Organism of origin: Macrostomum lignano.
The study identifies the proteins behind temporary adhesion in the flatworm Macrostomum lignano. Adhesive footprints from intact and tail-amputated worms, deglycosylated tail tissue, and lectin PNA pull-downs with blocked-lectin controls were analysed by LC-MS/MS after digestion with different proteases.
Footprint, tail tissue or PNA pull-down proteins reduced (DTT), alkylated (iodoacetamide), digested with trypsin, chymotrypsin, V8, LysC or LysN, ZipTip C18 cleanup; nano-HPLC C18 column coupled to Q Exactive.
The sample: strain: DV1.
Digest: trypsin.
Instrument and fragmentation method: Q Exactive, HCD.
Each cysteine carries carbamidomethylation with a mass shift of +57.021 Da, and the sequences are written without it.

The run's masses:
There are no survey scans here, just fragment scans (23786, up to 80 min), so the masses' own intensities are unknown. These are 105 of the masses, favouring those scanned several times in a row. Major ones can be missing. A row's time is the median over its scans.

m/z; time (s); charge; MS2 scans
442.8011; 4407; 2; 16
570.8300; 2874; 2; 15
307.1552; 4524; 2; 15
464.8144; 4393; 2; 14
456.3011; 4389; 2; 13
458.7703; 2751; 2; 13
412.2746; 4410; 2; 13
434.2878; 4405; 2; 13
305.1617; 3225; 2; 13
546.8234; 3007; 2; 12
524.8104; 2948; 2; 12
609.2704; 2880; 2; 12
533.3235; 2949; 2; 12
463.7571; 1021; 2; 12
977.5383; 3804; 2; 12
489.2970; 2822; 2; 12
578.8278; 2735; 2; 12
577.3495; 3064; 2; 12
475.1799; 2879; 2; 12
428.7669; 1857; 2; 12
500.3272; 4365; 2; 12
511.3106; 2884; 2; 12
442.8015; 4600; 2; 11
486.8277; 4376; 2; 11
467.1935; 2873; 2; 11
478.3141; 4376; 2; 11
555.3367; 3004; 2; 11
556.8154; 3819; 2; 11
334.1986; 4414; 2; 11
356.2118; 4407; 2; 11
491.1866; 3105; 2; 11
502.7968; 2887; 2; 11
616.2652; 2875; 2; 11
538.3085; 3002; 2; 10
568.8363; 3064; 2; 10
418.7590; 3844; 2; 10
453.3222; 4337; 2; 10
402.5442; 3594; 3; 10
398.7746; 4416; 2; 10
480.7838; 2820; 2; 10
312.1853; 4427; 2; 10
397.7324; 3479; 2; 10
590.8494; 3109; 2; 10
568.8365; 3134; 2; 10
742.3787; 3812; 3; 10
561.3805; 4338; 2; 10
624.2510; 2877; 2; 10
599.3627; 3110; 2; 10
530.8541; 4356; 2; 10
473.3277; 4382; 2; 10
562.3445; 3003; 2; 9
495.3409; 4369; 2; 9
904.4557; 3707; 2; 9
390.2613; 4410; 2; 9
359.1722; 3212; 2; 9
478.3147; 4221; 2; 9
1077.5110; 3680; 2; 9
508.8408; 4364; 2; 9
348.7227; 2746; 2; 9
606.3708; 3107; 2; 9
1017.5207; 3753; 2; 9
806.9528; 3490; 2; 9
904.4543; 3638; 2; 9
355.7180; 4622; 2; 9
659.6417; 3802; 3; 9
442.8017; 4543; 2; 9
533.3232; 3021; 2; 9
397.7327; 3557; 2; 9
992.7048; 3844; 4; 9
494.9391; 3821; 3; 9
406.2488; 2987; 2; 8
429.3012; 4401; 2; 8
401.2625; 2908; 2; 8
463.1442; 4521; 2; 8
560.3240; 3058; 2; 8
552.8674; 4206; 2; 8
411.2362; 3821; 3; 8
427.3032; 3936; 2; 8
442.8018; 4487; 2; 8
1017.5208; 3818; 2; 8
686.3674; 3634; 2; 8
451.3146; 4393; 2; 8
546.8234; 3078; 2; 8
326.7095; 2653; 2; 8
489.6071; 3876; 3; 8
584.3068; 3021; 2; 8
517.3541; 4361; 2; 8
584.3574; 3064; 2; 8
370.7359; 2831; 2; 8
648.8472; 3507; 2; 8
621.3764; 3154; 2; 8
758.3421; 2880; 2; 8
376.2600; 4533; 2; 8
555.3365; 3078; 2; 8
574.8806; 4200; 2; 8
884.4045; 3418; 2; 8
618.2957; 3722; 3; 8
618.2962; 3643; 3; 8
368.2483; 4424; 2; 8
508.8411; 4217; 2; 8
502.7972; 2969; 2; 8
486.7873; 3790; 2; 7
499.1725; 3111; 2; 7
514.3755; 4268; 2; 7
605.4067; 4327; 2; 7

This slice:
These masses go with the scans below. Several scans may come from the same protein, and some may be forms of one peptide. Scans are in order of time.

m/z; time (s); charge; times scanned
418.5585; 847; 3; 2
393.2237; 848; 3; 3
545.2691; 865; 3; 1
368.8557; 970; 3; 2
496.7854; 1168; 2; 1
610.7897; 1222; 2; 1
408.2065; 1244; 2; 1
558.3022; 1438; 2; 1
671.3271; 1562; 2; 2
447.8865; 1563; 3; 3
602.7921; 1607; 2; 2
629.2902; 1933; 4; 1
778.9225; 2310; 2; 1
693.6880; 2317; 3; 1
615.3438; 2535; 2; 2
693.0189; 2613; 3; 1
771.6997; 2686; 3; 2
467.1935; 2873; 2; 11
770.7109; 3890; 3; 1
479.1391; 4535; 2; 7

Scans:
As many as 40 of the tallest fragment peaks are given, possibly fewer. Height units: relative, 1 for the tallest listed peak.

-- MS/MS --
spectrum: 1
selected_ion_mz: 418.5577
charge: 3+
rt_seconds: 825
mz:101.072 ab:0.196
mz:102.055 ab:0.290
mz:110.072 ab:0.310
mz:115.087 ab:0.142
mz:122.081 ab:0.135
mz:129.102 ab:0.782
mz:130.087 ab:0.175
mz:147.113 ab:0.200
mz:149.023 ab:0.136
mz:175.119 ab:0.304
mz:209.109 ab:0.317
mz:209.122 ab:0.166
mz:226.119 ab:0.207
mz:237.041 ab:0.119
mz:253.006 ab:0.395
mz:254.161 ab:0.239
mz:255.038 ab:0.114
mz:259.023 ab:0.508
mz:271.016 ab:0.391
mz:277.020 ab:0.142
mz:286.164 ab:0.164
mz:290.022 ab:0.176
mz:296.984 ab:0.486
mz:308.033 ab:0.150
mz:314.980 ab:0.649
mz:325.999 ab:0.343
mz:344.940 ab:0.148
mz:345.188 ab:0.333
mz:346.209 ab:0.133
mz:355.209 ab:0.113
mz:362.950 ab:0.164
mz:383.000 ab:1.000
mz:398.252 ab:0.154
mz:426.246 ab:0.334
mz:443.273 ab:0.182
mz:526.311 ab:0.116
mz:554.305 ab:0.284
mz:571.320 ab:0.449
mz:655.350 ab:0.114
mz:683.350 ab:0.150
Plausible peptides:
- RPTAQEPQAQK 0.99
Peak annotations: 147.113: y1; 346.209: y3; 571.320: y5; 286.164: y5(2+); 254.161: b2; 355.209: b3; 426.246: b4; 554.305: b5; 683.350: b6; 129.102: y1-H2O; 130.087: y1-NH3; 398.252: a4; 526.311: a5; 655.350: a6; 101.072: imm. Q; 102.055: imm. E

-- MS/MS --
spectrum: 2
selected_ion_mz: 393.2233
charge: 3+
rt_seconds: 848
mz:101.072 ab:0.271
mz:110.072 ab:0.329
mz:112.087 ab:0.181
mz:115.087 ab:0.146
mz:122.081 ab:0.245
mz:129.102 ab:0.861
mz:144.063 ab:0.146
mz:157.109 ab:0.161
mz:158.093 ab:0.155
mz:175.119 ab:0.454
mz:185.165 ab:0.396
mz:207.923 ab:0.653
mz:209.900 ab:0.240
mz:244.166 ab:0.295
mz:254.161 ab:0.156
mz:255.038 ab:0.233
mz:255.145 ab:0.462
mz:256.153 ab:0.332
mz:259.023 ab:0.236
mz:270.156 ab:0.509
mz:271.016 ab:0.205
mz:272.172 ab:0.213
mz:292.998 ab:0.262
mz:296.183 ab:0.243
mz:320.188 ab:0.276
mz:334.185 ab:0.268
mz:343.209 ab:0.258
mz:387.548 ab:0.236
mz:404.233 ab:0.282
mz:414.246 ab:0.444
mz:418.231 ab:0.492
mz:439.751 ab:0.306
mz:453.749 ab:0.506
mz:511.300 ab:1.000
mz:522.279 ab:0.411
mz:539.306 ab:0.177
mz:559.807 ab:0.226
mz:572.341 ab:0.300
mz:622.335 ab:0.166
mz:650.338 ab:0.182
Plausible peptides:
- RRPEQPAAPR 0.99
Peak annotations: 175.119: y1; 272.172: y2; 343.209: y3; 414.246: y4; 511.300: y5; 256.153: y5(2+); 157.109: b2(2+); 539.306: b4; 270.156: b4(2+); 334.185: b5(2+); 418.231: b7(2+); 453.749: b8(2+); 158.093: y1-NH3; 254.161: y2-H2O; 255.145: y2-NH3; 622.335: y6-NH3; 296.183: b2-NH3; 522.279: b4-NH3; 650.338: b5-NH3; 387.548: prec-NH3(3+); 101.072: imm. Q; 112.087: imm. R-NH3

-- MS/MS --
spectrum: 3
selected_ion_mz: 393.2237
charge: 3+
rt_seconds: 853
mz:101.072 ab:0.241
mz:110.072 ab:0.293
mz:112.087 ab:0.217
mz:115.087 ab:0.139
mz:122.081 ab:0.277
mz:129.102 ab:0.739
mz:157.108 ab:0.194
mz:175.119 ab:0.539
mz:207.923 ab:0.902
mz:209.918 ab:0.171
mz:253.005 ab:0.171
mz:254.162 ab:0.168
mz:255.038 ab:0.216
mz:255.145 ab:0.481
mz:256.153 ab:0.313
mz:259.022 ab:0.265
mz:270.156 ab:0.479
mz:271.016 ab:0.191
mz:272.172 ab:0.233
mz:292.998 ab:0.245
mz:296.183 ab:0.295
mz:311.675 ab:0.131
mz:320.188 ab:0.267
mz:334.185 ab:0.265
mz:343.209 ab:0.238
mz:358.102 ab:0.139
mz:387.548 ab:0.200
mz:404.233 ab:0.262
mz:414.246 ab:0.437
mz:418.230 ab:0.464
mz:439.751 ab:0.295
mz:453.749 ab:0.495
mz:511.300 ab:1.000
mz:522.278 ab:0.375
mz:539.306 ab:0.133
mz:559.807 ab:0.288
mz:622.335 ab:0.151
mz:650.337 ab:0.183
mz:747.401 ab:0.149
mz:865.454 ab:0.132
The same precursor as scan 2 and at about the same time. Recurring here: that scan's b7(2+), b8(2+), y1, y2, y3, y4, y5 and y5(2+).
Plausible peptides:
- RRPEQPAAPR 0.99
Peak annotations: 175.119: y1; 272.172: y2; 343.209: y3; 414.246: y4; 511.300: y5; 256.153: y5(2+); 865.454: y8; 157.108: b2(2+); 539.306: b4; 270.156: b4(2+); 334.185: b5(2+); 418.230: b7(2+); 453.749: b8(2+); 254.162: y2-H2O; 255.145: y2-NH3; 622.335: y6-NH3; 296.183: b2-NH3; 522.278: b4-NH3; 650.337: b5-NH3; 387.548: prec-NH3(3+); 101.072: imm. Q; 112.087: imm. R-NH3

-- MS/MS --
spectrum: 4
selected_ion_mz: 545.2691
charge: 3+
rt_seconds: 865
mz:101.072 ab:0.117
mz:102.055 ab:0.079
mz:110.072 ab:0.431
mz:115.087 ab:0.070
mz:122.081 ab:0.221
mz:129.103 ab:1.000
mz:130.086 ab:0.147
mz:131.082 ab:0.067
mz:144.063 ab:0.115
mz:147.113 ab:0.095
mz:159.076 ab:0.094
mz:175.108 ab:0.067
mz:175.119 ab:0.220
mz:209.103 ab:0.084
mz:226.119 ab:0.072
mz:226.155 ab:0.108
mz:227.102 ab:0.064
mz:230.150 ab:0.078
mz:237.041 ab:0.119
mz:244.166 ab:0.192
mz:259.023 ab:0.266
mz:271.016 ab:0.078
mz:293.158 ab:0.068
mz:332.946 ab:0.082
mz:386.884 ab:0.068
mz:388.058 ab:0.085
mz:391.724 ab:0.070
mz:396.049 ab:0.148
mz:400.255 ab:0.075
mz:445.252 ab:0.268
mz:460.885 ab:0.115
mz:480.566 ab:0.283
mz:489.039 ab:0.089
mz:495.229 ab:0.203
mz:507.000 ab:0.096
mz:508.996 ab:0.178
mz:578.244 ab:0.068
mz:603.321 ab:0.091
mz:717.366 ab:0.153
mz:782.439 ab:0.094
Plausible peptides:
- TKGAQSAASDGGGTGGGVR 0.90
Peak annotations: 175.119: y1; 445.252: y5; 603.321: y7; 717.366: y9; 230.150: b2; 293.158: y7-H2O(2+); 101.072: imm. Q

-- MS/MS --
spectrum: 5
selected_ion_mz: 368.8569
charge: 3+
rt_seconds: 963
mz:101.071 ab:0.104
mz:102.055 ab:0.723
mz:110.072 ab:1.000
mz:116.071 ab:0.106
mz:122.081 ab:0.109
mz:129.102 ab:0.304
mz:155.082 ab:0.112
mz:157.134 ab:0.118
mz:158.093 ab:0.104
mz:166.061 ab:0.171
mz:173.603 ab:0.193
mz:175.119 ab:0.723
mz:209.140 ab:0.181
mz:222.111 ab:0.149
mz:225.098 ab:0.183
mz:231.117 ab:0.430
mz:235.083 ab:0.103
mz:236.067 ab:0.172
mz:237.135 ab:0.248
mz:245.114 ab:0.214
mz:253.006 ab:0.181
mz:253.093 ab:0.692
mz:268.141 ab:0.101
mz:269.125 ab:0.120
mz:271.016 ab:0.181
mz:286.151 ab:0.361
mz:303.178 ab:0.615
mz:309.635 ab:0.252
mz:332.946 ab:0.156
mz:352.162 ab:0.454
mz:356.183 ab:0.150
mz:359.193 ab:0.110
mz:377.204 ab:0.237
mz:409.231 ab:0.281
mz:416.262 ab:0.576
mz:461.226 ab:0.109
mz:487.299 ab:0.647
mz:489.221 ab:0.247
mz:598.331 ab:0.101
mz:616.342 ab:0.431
Plausible peptides:
- DHVHEAIQR 0.99
Peak annotations: 175.119: y1; 303.178: y2; 416.262: y3; 487.299: y4; 616.342: y5; 377.204: y6(2+); 253.093: b2; 352.162: b3; 489.221: b4; 245.114: b4(2+); 309.635: b5(2+); 158.093: y1-NH3; 286.151: y2-NH3; 598.331: y5-H2O; 235.083: b2-H2O; 225.098: a2; 461.226: a4; 209.140: int(HV-CO); 237.135: int(HV); 101.071: imm. Q; 102.055: imm. E; 110.072: imm. H

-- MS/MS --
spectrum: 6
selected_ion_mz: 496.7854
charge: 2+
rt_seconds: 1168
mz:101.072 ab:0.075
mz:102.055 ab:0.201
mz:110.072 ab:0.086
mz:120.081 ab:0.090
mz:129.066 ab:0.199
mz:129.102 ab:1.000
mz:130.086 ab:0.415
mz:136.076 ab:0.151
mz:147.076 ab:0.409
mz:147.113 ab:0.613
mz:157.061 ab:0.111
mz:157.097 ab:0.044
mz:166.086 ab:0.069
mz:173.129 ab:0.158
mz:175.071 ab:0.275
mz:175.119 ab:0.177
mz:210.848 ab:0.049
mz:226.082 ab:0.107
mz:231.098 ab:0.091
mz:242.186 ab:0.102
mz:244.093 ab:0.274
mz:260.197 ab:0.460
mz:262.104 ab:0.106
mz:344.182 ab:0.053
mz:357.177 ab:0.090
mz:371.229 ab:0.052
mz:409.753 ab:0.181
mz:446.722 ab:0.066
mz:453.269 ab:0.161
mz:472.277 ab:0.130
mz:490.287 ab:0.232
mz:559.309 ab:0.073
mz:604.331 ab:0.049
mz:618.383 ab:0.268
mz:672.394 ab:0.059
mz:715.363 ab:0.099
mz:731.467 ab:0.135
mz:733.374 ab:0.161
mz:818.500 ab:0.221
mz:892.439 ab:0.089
Plausible peptides:
- SSSLKTEIK 0.99
Peak annotations: 147.113: y1; 260.197: y2; 490.287: y4; 618.383: y5; 731.467: y6; 818.500: y7; 409.753: y7(2+); 453.269: y8(2+); 175.071: b2; 262.104: b3; 604.331: b6; 733.374: b7; 129.102: y1-H2O; 130.086: y1-NH3; 242.186: y2-H2O; 371.229: y3-H2O; 472.277: y4-H2O; 157.061: b2-H2O; 244.093: b3-H2O; 357.177: b4-H2O; 715.363: b7-H2O; 147.076: a2; 231.098: int(TE); 344.182: int(TEI); 102.055: imm. E

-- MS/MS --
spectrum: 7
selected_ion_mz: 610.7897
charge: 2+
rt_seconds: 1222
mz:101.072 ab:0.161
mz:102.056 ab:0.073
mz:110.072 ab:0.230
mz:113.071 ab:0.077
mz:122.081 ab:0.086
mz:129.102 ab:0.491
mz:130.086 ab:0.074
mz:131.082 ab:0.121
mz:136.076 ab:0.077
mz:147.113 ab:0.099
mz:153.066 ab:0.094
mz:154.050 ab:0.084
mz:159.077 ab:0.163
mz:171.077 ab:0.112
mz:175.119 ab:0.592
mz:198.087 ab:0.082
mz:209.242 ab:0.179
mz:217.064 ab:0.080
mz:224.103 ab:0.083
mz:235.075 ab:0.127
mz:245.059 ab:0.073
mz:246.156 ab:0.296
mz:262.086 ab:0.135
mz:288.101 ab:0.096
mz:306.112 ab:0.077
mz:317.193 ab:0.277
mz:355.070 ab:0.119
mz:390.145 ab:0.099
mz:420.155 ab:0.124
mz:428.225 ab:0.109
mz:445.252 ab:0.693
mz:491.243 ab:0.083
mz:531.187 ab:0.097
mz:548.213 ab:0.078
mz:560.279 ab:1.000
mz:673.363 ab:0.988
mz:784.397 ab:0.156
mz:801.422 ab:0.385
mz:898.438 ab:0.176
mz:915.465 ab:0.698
Plausible peptides:
- ASM(+15.99)NQLDQAAR 0.99
Peak annotations: 175.119: y1; 246.156: y2; 317.193: y3; 445.252: y4; 560.279: y5; 673.363: y6; 801.422: y7; 915.465: y8; 159.077: b2; 306.112: b3; 420.155: b4; 548.213: b5; 428.225: y4-NH3; 784.397: y7-NH3; 898.438: y8-NH3; 288.101: b3-H2O; 531.187: b5-NH3; 131.082: a2; 217.064: int(SM(+15.99)-H2O); 235.075: int(SM(+15.99)); 262.086: int(M(+15.99)N); 390.145: int(M(+15.99)NQ); 101.072: imm. Q

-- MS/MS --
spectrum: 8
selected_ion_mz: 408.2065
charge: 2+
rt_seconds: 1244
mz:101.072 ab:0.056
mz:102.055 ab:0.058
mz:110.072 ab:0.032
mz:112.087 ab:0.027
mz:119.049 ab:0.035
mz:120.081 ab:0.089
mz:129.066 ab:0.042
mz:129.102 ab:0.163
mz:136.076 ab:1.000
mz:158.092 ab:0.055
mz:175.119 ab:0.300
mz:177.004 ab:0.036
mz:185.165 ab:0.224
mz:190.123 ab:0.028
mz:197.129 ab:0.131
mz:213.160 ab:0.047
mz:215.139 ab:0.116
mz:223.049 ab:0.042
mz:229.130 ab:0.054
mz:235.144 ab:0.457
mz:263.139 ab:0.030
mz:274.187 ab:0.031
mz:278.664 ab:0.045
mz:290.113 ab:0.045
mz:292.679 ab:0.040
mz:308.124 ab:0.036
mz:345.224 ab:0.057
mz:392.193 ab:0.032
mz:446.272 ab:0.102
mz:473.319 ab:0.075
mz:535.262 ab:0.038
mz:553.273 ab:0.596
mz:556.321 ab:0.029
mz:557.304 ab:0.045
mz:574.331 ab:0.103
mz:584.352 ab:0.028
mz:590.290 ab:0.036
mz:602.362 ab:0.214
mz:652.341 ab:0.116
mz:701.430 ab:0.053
Plausible peptides:
- YVGSYAR 0.40
Peak annotations: 175.119: y1; 553.273: y5; 652.341: y6; 263.139: b2; 158.092: y1-NH3; 229.130: y2-NH3; 392.193: y3-NH3; 535.262: y5-H2O; 235.144: a2; 290.113: int(GSY-H2O); 308.124: int(GSY); 112.087: imm. R-NH3; 136.076: imm. Y

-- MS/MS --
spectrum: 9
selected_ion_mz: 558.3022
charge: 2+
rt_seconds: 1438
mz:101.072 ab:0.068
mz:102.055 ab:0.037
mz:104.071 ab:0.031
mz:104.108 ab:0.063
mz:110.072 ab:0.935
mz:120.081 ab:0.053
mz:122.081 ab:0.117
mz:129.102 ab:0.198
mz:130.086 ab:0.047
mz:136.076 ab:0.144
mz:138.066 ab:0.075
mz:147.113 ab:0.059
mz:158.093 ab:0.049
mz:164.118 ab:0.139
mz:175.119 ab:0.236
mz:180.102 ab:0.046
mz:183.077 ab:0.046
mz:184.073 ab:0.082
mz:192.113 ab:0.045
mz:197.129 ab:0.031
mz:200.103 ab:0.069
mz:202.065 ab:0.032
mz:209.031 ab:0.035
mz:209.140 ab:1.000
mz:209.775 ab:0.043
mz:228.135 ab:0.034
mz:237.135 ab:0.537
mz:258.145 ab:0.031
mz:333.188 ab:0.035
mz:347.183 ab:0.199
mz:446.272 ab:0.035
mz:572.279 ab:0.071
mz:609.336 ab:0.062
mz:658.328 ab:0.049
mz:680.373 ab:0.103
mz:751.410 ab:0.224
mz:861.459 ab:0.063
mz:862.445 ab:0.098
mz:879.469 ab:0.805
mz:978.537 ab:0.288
Plausible peptides:
- HVQAAYLSAR 0.99
Peak annotations: 175.119: y1; 333.188: y3; 446.272: y4; 609.336: y5; 680.373: y6; 751.410: y7; 879.469: y8; 978.537: y9; 237.135: b2; 158.093: y1-NH3; 861.459: y8-H2O; 862.445: y8-NH3; 347.183: b3-H2O; 209.140: a2; 200.103: int(QA); 228.135: int(VQ); 101.072: imm. Q; 110.072: imm. H; 136.076: imm. Y

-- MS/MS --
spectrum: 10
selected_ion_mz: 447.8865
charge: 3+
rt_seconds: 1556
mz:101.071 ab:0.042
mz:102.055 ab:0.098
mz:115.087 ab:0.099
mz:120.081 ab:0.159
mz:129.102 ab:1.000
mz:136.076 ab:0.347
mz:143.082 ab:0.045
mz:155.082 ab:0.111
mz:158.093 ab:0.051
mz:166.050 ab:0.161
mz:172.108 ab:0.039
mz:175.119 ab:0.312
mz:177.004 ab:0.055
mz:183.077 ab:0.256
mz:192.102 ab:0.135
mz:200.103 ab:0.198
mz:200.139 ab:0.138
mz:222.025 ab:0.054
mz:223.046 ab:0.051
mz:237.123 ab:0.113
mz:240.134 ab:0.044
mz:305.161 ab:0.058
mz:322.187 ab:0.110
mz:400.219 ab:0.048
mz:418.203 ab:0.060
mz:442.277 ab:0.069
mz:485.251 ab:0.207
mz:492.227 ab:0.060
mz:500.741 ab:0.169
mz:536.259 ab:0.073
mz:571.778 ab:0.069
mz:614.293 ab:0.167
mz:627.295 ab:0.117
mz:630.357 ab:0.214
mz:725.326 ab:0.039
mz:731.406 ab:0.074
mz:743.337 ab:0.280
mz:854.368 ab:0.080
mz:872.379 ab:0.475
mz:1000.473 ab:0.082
Plausible peptides:
- AQAAKEEEYFR 0.99
Peak annotations: 175.119: y1; 322.187: y2; 485.251: y3; 614.293: y4; 743.337: y5; 872.379: y6; 1000.473: y7; 500.741: y7(2+); 536.259: y8(2+); 571.778: y9(2+); 200.103: b2; 158.093: y1-NH3; 305.161: y2-NH3; 725.326: y5-H2O; 854.368: y6-H2O; 492.227: y7-NH3(2+); 627.295: y10-NH3(2+); 183.077: b2-NH3; 172.108: a2; 115.087: int(AA-CO); 143.082: int(AA); 200.139: int(AK); 400.219: int(AAKE); 101.071: imm. Q; 102.055: imm. E; 120.081: imm. F; 136.076: imm. Y

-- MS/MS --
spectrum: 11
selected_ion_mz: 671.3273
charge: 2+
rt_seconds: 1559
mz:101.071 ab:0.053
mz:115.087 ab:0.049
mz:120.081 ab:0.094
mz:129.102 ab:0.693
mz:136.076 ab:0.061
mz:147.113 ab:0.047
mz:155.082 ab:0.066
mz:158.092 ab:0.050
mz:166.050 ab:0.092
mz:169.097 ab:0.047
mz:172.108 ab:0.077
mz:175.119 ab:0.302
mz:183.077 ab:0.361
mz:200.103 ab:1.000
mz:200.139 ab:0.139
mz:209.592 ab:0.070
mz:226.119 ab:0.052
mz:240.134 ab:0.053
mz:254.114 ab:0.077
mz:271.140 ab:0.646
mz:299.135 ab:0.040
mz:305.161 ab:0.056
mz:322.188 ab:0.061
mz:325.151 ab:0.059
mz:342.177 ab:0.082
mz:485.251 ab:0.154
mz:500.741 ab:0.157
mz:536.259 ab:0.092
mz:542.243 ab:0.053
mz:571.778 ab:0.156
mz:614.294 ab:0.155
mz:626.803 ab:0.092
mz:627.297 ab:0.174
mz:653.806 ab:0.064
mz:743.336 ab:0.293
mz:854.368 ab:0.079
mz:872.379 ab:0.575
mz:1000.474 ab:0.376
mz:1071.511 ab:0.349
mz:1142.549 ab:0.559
The same neutral mass as scan 10, at another charge and at about the same time. Recurring here: scan 10's y3, y4, y5, y6, y7, y7(2+), y8(2+) and y9(2+).
Plausible peptides:
- AQAAKEEEYFR 0.99
Peak annotations: 175.119: y1; 322.188: y2; 485.251: y3; 614.294: y4; 743.336: y5; 872.379: y6; 1000.474: y7; 500.741: y7(2+); 1071.511: y8; 536.259: y8(2+); 1142.549: y9; 571.778: y9(2+); 200.103: b2; 271.140: b3; 342.177: b4; 158.092: y1-NH3; 305.161: y2-NH3; 854.368: y6-H2O; 626.803: y10-H2O(2+); 627.297: y10-NH3(2+); 183.077: b2-NH3; 254.114: b3-NH3; 325.151: b4-NH3; 172.108: a2; 200.139: int(AK); 101.071: imm. Q; 120.081: imm. F; 136.076: imm. Y

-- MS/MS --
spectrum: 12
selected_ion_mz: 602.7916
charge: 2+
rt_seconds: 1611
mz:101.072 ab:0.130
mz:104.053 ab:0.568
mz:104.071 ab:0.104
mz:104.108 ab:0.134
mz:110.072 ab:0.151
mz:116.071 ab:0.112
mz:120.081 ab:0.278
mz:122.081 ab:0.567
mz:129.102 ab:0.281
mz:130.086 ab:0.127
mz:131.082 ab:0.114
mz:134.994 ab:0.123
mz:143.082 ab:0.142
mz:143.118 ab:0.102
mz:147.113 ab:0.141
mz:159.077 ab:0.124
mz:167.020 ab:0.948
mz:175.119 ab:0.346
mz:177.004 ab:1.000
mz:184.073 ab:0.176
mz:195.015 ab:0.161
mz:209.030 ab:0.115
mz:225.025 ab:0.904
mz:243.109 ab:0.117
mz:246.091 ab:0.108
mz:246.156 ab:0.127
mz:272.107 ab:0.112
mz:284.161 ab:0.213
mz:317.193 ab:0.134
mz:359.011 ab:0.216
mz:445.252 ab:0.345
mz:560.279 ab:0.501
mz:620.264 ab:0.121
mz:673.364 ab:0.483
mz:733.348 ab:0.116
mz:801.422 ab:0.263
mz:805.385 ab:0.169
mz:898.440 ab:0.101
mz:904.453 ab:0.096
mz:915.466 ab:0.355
Relative to scan 7, this peptide measures about 16.00 Da lighter. Shared peaks include that scan's y1, y2, y3, y4, y5, y6, y7 and y8.
Plausible peptides:
- ASMNQLDQAAR 0.99
Peak annotations: 175.119: y1; 246.156: y2; 317.193: y3; 445.252: y4; 560.279: y5; 673.364: y6; 801.422: y7; 915.466: y8; 159.077: b2; 898.440: y8-NH3; 272.107: b3-H2O; 131.082: a2; 101.072: imm. Q; 104.053: imm. M

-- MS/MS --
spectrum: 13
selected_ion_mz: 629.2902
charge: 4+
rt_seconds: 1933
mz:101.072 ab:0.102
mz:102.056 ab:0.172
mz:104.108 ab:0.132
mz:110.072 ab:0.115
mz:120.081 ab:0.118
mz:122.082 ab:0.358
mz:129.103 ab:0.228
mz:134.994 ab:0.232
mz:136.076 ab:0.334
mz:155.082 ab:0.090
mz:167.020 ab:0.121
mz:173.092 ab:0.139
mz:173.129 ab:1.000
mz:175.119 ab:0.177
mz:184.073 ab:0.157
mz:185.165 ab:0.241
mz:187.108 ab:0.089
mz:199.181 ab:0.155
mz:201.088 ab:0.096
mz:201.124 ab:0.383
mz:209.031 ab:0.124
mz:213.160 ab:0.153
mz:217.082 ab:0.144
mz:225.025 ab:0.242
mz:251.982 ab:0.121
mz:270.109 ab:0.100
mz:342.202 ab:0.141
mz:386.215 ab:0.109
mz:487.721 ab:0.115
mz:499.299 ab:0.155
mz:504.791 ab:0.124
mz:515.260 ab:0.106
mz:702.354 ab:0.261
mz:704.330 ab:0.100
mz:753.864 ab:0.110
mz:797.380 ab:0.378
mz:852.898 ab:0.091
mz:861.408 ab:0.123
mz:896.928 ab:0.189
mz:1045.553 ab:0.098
Plausible peptides: no confident match

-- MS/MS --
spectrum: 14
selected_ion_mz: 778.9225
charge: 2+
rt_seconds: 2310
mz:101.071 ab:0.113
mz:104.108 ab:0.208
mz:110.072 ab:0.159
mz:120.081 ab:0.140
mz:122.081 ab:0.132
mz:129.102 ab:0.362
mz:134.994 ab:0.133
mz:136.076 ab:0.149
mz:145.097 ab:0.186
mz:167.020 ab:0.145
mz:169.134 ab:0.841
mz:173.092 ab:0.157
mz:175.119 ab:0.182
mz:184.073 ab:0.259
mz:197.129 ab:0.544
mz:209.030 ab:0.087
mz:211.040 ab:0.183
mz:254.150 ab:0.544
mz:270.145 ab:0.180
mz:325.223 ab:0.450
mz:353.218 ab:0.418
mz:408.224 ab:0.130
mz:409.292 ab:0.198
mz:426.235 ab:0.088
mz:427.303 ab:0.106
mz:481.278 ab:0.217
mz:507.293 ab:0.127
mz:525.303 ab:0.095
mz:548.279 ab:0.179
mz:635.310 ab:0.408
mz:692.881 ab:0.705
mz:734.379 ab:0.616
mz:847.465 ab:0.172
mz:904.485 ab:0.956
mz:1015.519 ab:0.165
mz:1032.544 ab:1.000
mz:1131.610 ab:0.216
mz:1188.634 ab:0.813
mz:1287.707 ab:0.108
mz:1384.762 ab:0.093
Plausible peptides: no confident match

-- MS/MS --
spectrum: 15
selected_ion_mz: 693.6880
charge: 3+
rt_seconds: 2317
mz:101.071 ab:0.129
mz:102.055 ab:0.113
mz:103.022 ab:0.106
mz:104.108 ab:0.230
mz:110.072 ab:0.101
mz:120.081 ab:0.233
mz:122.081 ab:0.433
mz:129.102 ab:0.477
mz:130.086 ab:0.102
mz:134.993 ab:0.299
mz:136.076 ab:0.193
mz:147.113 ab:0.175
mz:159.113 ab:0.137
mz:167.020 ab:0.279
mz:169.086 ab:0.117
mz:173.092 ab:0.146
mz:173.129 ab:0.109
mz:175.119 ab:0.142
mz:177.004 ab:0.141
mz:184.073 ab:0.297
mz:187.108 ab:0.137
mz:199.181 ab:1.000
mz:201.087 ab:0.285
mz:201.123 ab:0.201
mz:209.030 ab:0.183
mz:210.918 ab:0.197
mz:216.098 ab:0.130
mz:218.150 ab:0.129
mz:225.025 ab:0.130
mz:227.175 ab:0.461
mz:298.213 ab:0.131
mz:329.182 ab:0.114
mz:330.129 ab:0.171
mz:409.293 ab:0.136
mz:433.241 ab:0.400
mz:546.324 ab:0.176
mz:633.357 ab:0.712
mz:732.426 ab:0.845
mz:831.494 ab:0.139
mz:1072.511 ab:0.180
Plausible peptides: unidentified

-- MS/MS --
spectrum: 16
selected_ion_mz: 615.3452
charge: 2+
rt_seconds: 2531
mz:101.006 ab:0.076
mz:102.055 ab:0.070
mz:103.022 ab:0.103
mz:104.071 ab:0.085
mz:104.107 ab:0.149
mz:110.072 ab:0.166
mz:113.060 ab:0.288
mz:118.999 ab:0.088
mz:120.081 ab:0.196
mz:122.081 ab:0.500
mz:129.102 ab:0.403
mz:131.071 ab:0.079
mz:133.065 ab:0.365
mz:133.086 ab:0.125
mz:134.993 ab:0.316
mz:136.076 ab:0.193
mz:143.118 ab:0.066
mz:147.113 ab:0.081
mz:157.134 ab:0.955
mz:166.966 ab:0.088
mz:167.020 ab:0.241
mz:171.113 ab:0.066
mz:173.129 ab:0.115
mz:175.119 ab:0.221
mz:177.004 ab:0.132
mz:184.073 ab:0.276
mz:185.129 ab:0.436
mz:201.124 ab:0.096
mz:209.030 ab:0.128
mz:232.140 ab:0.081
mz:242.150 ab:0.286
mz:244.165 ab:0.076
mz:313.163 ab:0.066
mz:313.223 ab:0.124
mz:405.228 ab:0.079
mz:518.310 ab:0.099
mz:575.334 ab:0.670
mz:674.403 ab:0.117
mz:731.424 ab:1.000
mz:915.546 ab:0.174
Plausible peptides: no peptide assigned

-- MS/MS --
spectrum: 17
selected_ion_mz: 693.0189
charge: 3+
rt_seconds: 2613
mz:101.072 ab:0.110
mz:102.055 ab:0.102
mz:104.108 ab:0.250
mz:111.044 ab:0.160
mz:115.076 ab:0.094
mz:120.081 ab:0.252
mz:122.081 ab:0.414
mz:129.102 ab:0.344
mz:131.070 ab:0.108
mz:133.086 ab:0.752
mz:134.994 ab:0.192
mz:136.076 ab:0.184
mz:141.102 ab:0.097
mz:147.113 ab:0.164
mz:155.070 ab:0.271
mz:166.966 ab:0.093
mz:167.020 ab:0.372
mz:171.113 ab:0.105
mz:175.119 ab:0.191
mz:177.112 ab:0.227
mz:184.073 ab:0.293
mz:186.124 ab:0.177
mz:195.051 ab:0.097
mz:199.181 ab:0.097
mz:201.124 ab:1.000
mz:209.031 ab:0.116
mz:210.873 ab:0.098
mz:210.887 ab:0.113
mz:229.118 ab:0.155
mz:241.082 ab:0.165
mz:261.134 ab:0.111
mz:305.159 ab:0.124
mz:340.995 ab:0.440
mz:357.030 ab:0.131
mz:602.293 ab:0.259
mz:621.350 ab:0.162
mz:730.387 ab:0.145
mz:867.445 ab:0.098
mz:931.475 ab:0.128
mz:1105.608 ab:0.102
Plausible peptides:
- DIGSGNSNNLYLVKPDGWK 0.90
Peak annotations: 147.113: y1; 602.293: y5; 730.387: y6; 1105.608: y9; 229.118: b2; 129.102: y1-H2O; 201.124: a2; 136.076: imm. Y

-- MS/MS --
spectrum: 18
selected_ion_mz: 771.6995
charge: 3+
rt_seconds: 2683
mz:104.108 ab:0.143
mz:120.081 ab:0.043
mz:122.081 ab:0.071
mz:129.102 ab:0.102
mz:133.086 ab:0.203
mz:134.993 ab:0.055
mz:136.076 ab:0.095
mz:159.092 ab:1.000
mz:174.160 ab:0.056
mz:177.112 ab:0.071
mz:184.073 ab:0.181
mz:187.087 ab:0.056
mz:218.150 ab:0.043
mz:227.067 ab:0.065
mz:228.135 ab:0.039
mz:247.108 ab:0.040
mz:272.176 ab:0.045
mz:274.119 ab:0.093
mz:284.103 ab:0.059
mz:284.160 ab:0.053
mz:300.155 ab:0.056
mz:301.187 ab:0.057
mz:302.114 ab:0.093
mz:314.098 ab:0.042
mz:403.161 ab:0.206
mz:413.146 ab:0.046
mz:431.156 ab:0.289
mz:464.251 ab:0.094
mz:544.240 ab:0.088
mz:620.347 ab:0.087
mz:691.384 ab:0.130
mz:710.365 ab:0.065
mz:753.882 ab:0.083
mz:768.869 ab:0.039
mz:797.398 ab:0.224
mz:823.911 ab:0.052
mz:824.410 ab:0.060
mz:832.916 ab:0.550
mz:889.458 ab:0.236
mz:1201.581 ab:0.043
Plausible peptides: not identified

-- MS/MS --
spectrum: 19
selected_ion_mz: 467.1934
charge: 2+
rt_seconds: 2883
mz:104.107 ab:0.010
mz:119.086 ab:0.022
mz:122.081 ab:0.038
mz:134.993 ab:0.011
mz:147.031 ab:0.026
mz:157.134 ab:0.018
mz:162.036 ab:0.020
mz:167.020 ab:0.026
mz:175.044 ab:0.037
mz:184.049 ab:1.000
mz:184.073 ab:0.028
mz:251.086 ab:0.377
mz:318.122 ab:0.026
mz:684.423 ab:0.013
Plausible peptides: no confident match

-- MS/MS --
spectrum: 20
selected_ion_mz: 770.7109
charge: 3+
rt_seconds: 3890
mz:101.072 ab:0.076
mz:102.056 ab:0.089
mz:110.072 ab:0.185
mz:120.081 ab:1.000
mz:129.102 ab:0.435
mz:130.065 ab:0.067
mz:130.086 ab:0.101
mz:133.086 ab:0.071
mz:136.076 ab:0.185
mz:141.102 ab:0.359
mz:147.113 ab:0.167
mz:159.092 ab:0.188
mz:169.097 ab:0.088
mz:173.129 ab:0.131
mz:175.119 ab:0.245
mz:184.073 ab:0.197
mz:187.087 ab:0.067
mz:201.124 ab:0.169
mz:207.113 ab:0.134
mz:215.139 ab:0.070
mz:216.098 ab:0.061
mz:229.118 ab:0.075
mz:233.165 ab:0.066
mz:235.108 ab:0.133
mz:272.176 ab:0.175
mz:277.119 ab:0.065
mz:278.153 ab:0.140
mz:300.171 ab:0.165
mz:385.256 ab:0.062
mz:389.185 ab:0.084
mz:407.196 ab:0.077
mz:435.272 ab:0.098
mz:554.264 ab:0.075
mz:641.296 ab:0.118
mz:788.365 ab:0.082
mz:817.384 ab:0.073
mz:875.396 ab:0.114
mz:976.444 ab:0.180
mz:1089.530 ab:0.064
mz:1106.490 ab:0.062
Plausible peptides: unknown

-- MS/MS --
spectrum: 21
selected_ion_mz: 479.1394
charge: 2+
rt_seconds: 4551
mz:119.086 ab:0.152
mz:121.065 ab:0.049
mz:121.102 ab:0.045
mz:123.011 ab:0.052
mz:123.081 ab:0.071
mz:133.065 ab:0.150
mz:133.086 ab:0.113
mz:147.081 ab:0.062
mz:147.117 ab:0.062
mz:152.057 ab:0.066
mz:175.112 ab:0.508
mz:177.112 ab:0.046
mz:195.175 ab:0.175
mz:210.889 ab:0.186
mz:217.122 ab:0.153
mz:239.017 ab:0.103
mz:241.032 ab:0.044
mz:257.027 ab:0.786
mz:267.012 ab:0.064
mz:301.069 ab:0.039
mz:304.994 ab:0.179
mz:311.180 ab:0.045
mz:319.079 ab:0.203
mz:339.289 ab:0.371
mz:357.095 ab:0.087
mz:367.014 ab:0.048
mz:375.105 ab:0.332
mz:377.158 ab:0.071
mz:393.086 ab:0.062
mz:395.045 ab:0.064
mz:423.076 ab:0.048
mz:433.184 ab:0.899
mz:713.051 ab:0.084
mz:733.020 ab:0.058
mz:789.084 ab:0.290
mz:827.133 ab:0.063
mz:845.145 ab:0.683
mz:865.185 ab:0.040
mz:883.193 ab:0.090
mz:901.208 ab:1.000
Plausible peptides: unknown

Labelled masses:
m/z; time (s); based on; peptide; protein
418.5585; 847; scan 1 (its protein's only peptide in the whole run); RPTAQEPQAQK; FGFR1 oncogene partner (FOP) N-terminal dimerisation domain-containing protein (A0A267HA16) (rests on one peptide)
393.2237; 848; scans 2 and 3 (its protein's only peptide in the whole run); RRPEQPAAPR; CCHC-type domain-containing protein (A0A1I8JJ97) (rests on one peptide)
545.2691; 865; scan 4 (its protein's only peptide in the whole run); TKGAQSAASDGGGTGGGVR; Ras-related protein Rab-35 (A0A267F179) (rests on one peptide)
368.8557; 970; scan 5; DHVHEAIQR; Cytochrome b-c1 complex subunit 7 (A0A267G9A2)
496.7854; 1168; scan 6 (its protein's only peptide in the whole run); SSSLKTEIK; Tetraspanin (A0A1I8GDM2) (rests on one peptide)
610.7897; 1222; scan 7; ASM(+15.99)NQLDQAAR; ATP synthase F1 subunit epsilon (A0A267H432)
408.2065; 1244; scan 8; YVGSYAR (only a guess); Cytochrome b-c1 complex subunit 7 (A0A267G9A2), if the peptide is right
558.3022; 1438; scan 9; HVQAAYLSAR; Cytochrome b-c1 complex subunit 7 (A0A267G9A2)
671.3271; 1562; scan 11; AQAAKEEEYFR; ATP synthase F1 subunit epsilon (A0A267H432)
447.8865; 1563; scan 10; AQAAKEEEYFR; ATP synthase F1 subunit epsilon (A0A267H432)
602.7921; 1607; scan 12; ASMNQLDQAAR; ATP synthase F1 subunit epsilon (A0A267H432)
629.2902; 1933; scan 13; unknown; -
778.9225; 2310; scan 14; unknown; -
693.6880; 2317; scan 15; unknown; -
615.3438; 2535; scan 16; unknown; -
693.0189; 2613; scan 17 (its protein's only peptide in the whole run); DIGSGNSNNLYLVKPDGWK; proteasome endopeptidase complex (A0A267DC85) (rests on one peptide)
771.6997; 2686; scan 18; unknown; -
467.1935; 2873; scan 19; unknown; -
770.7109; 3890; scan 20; unknown; -
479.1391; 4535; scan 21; unknown; -

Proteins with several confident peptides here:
- Scans 5 and 9: 2 peptides of Cytochrome b-c1 complex subunit 7 (BOX15_Mlig007014g3, A0A267G9A2). These scans cover residues 68-76 and 89-98 of its 137 residues. Scan 8 may belong here too.
- Scans 7, 10, 11 and 12: 2 peptides of ATP synthase F1 subunit epsilon (BOX15_Mlig026008g2, A0A267H432). These scans cover residues 81-91 and 128-138 of its 145 residues.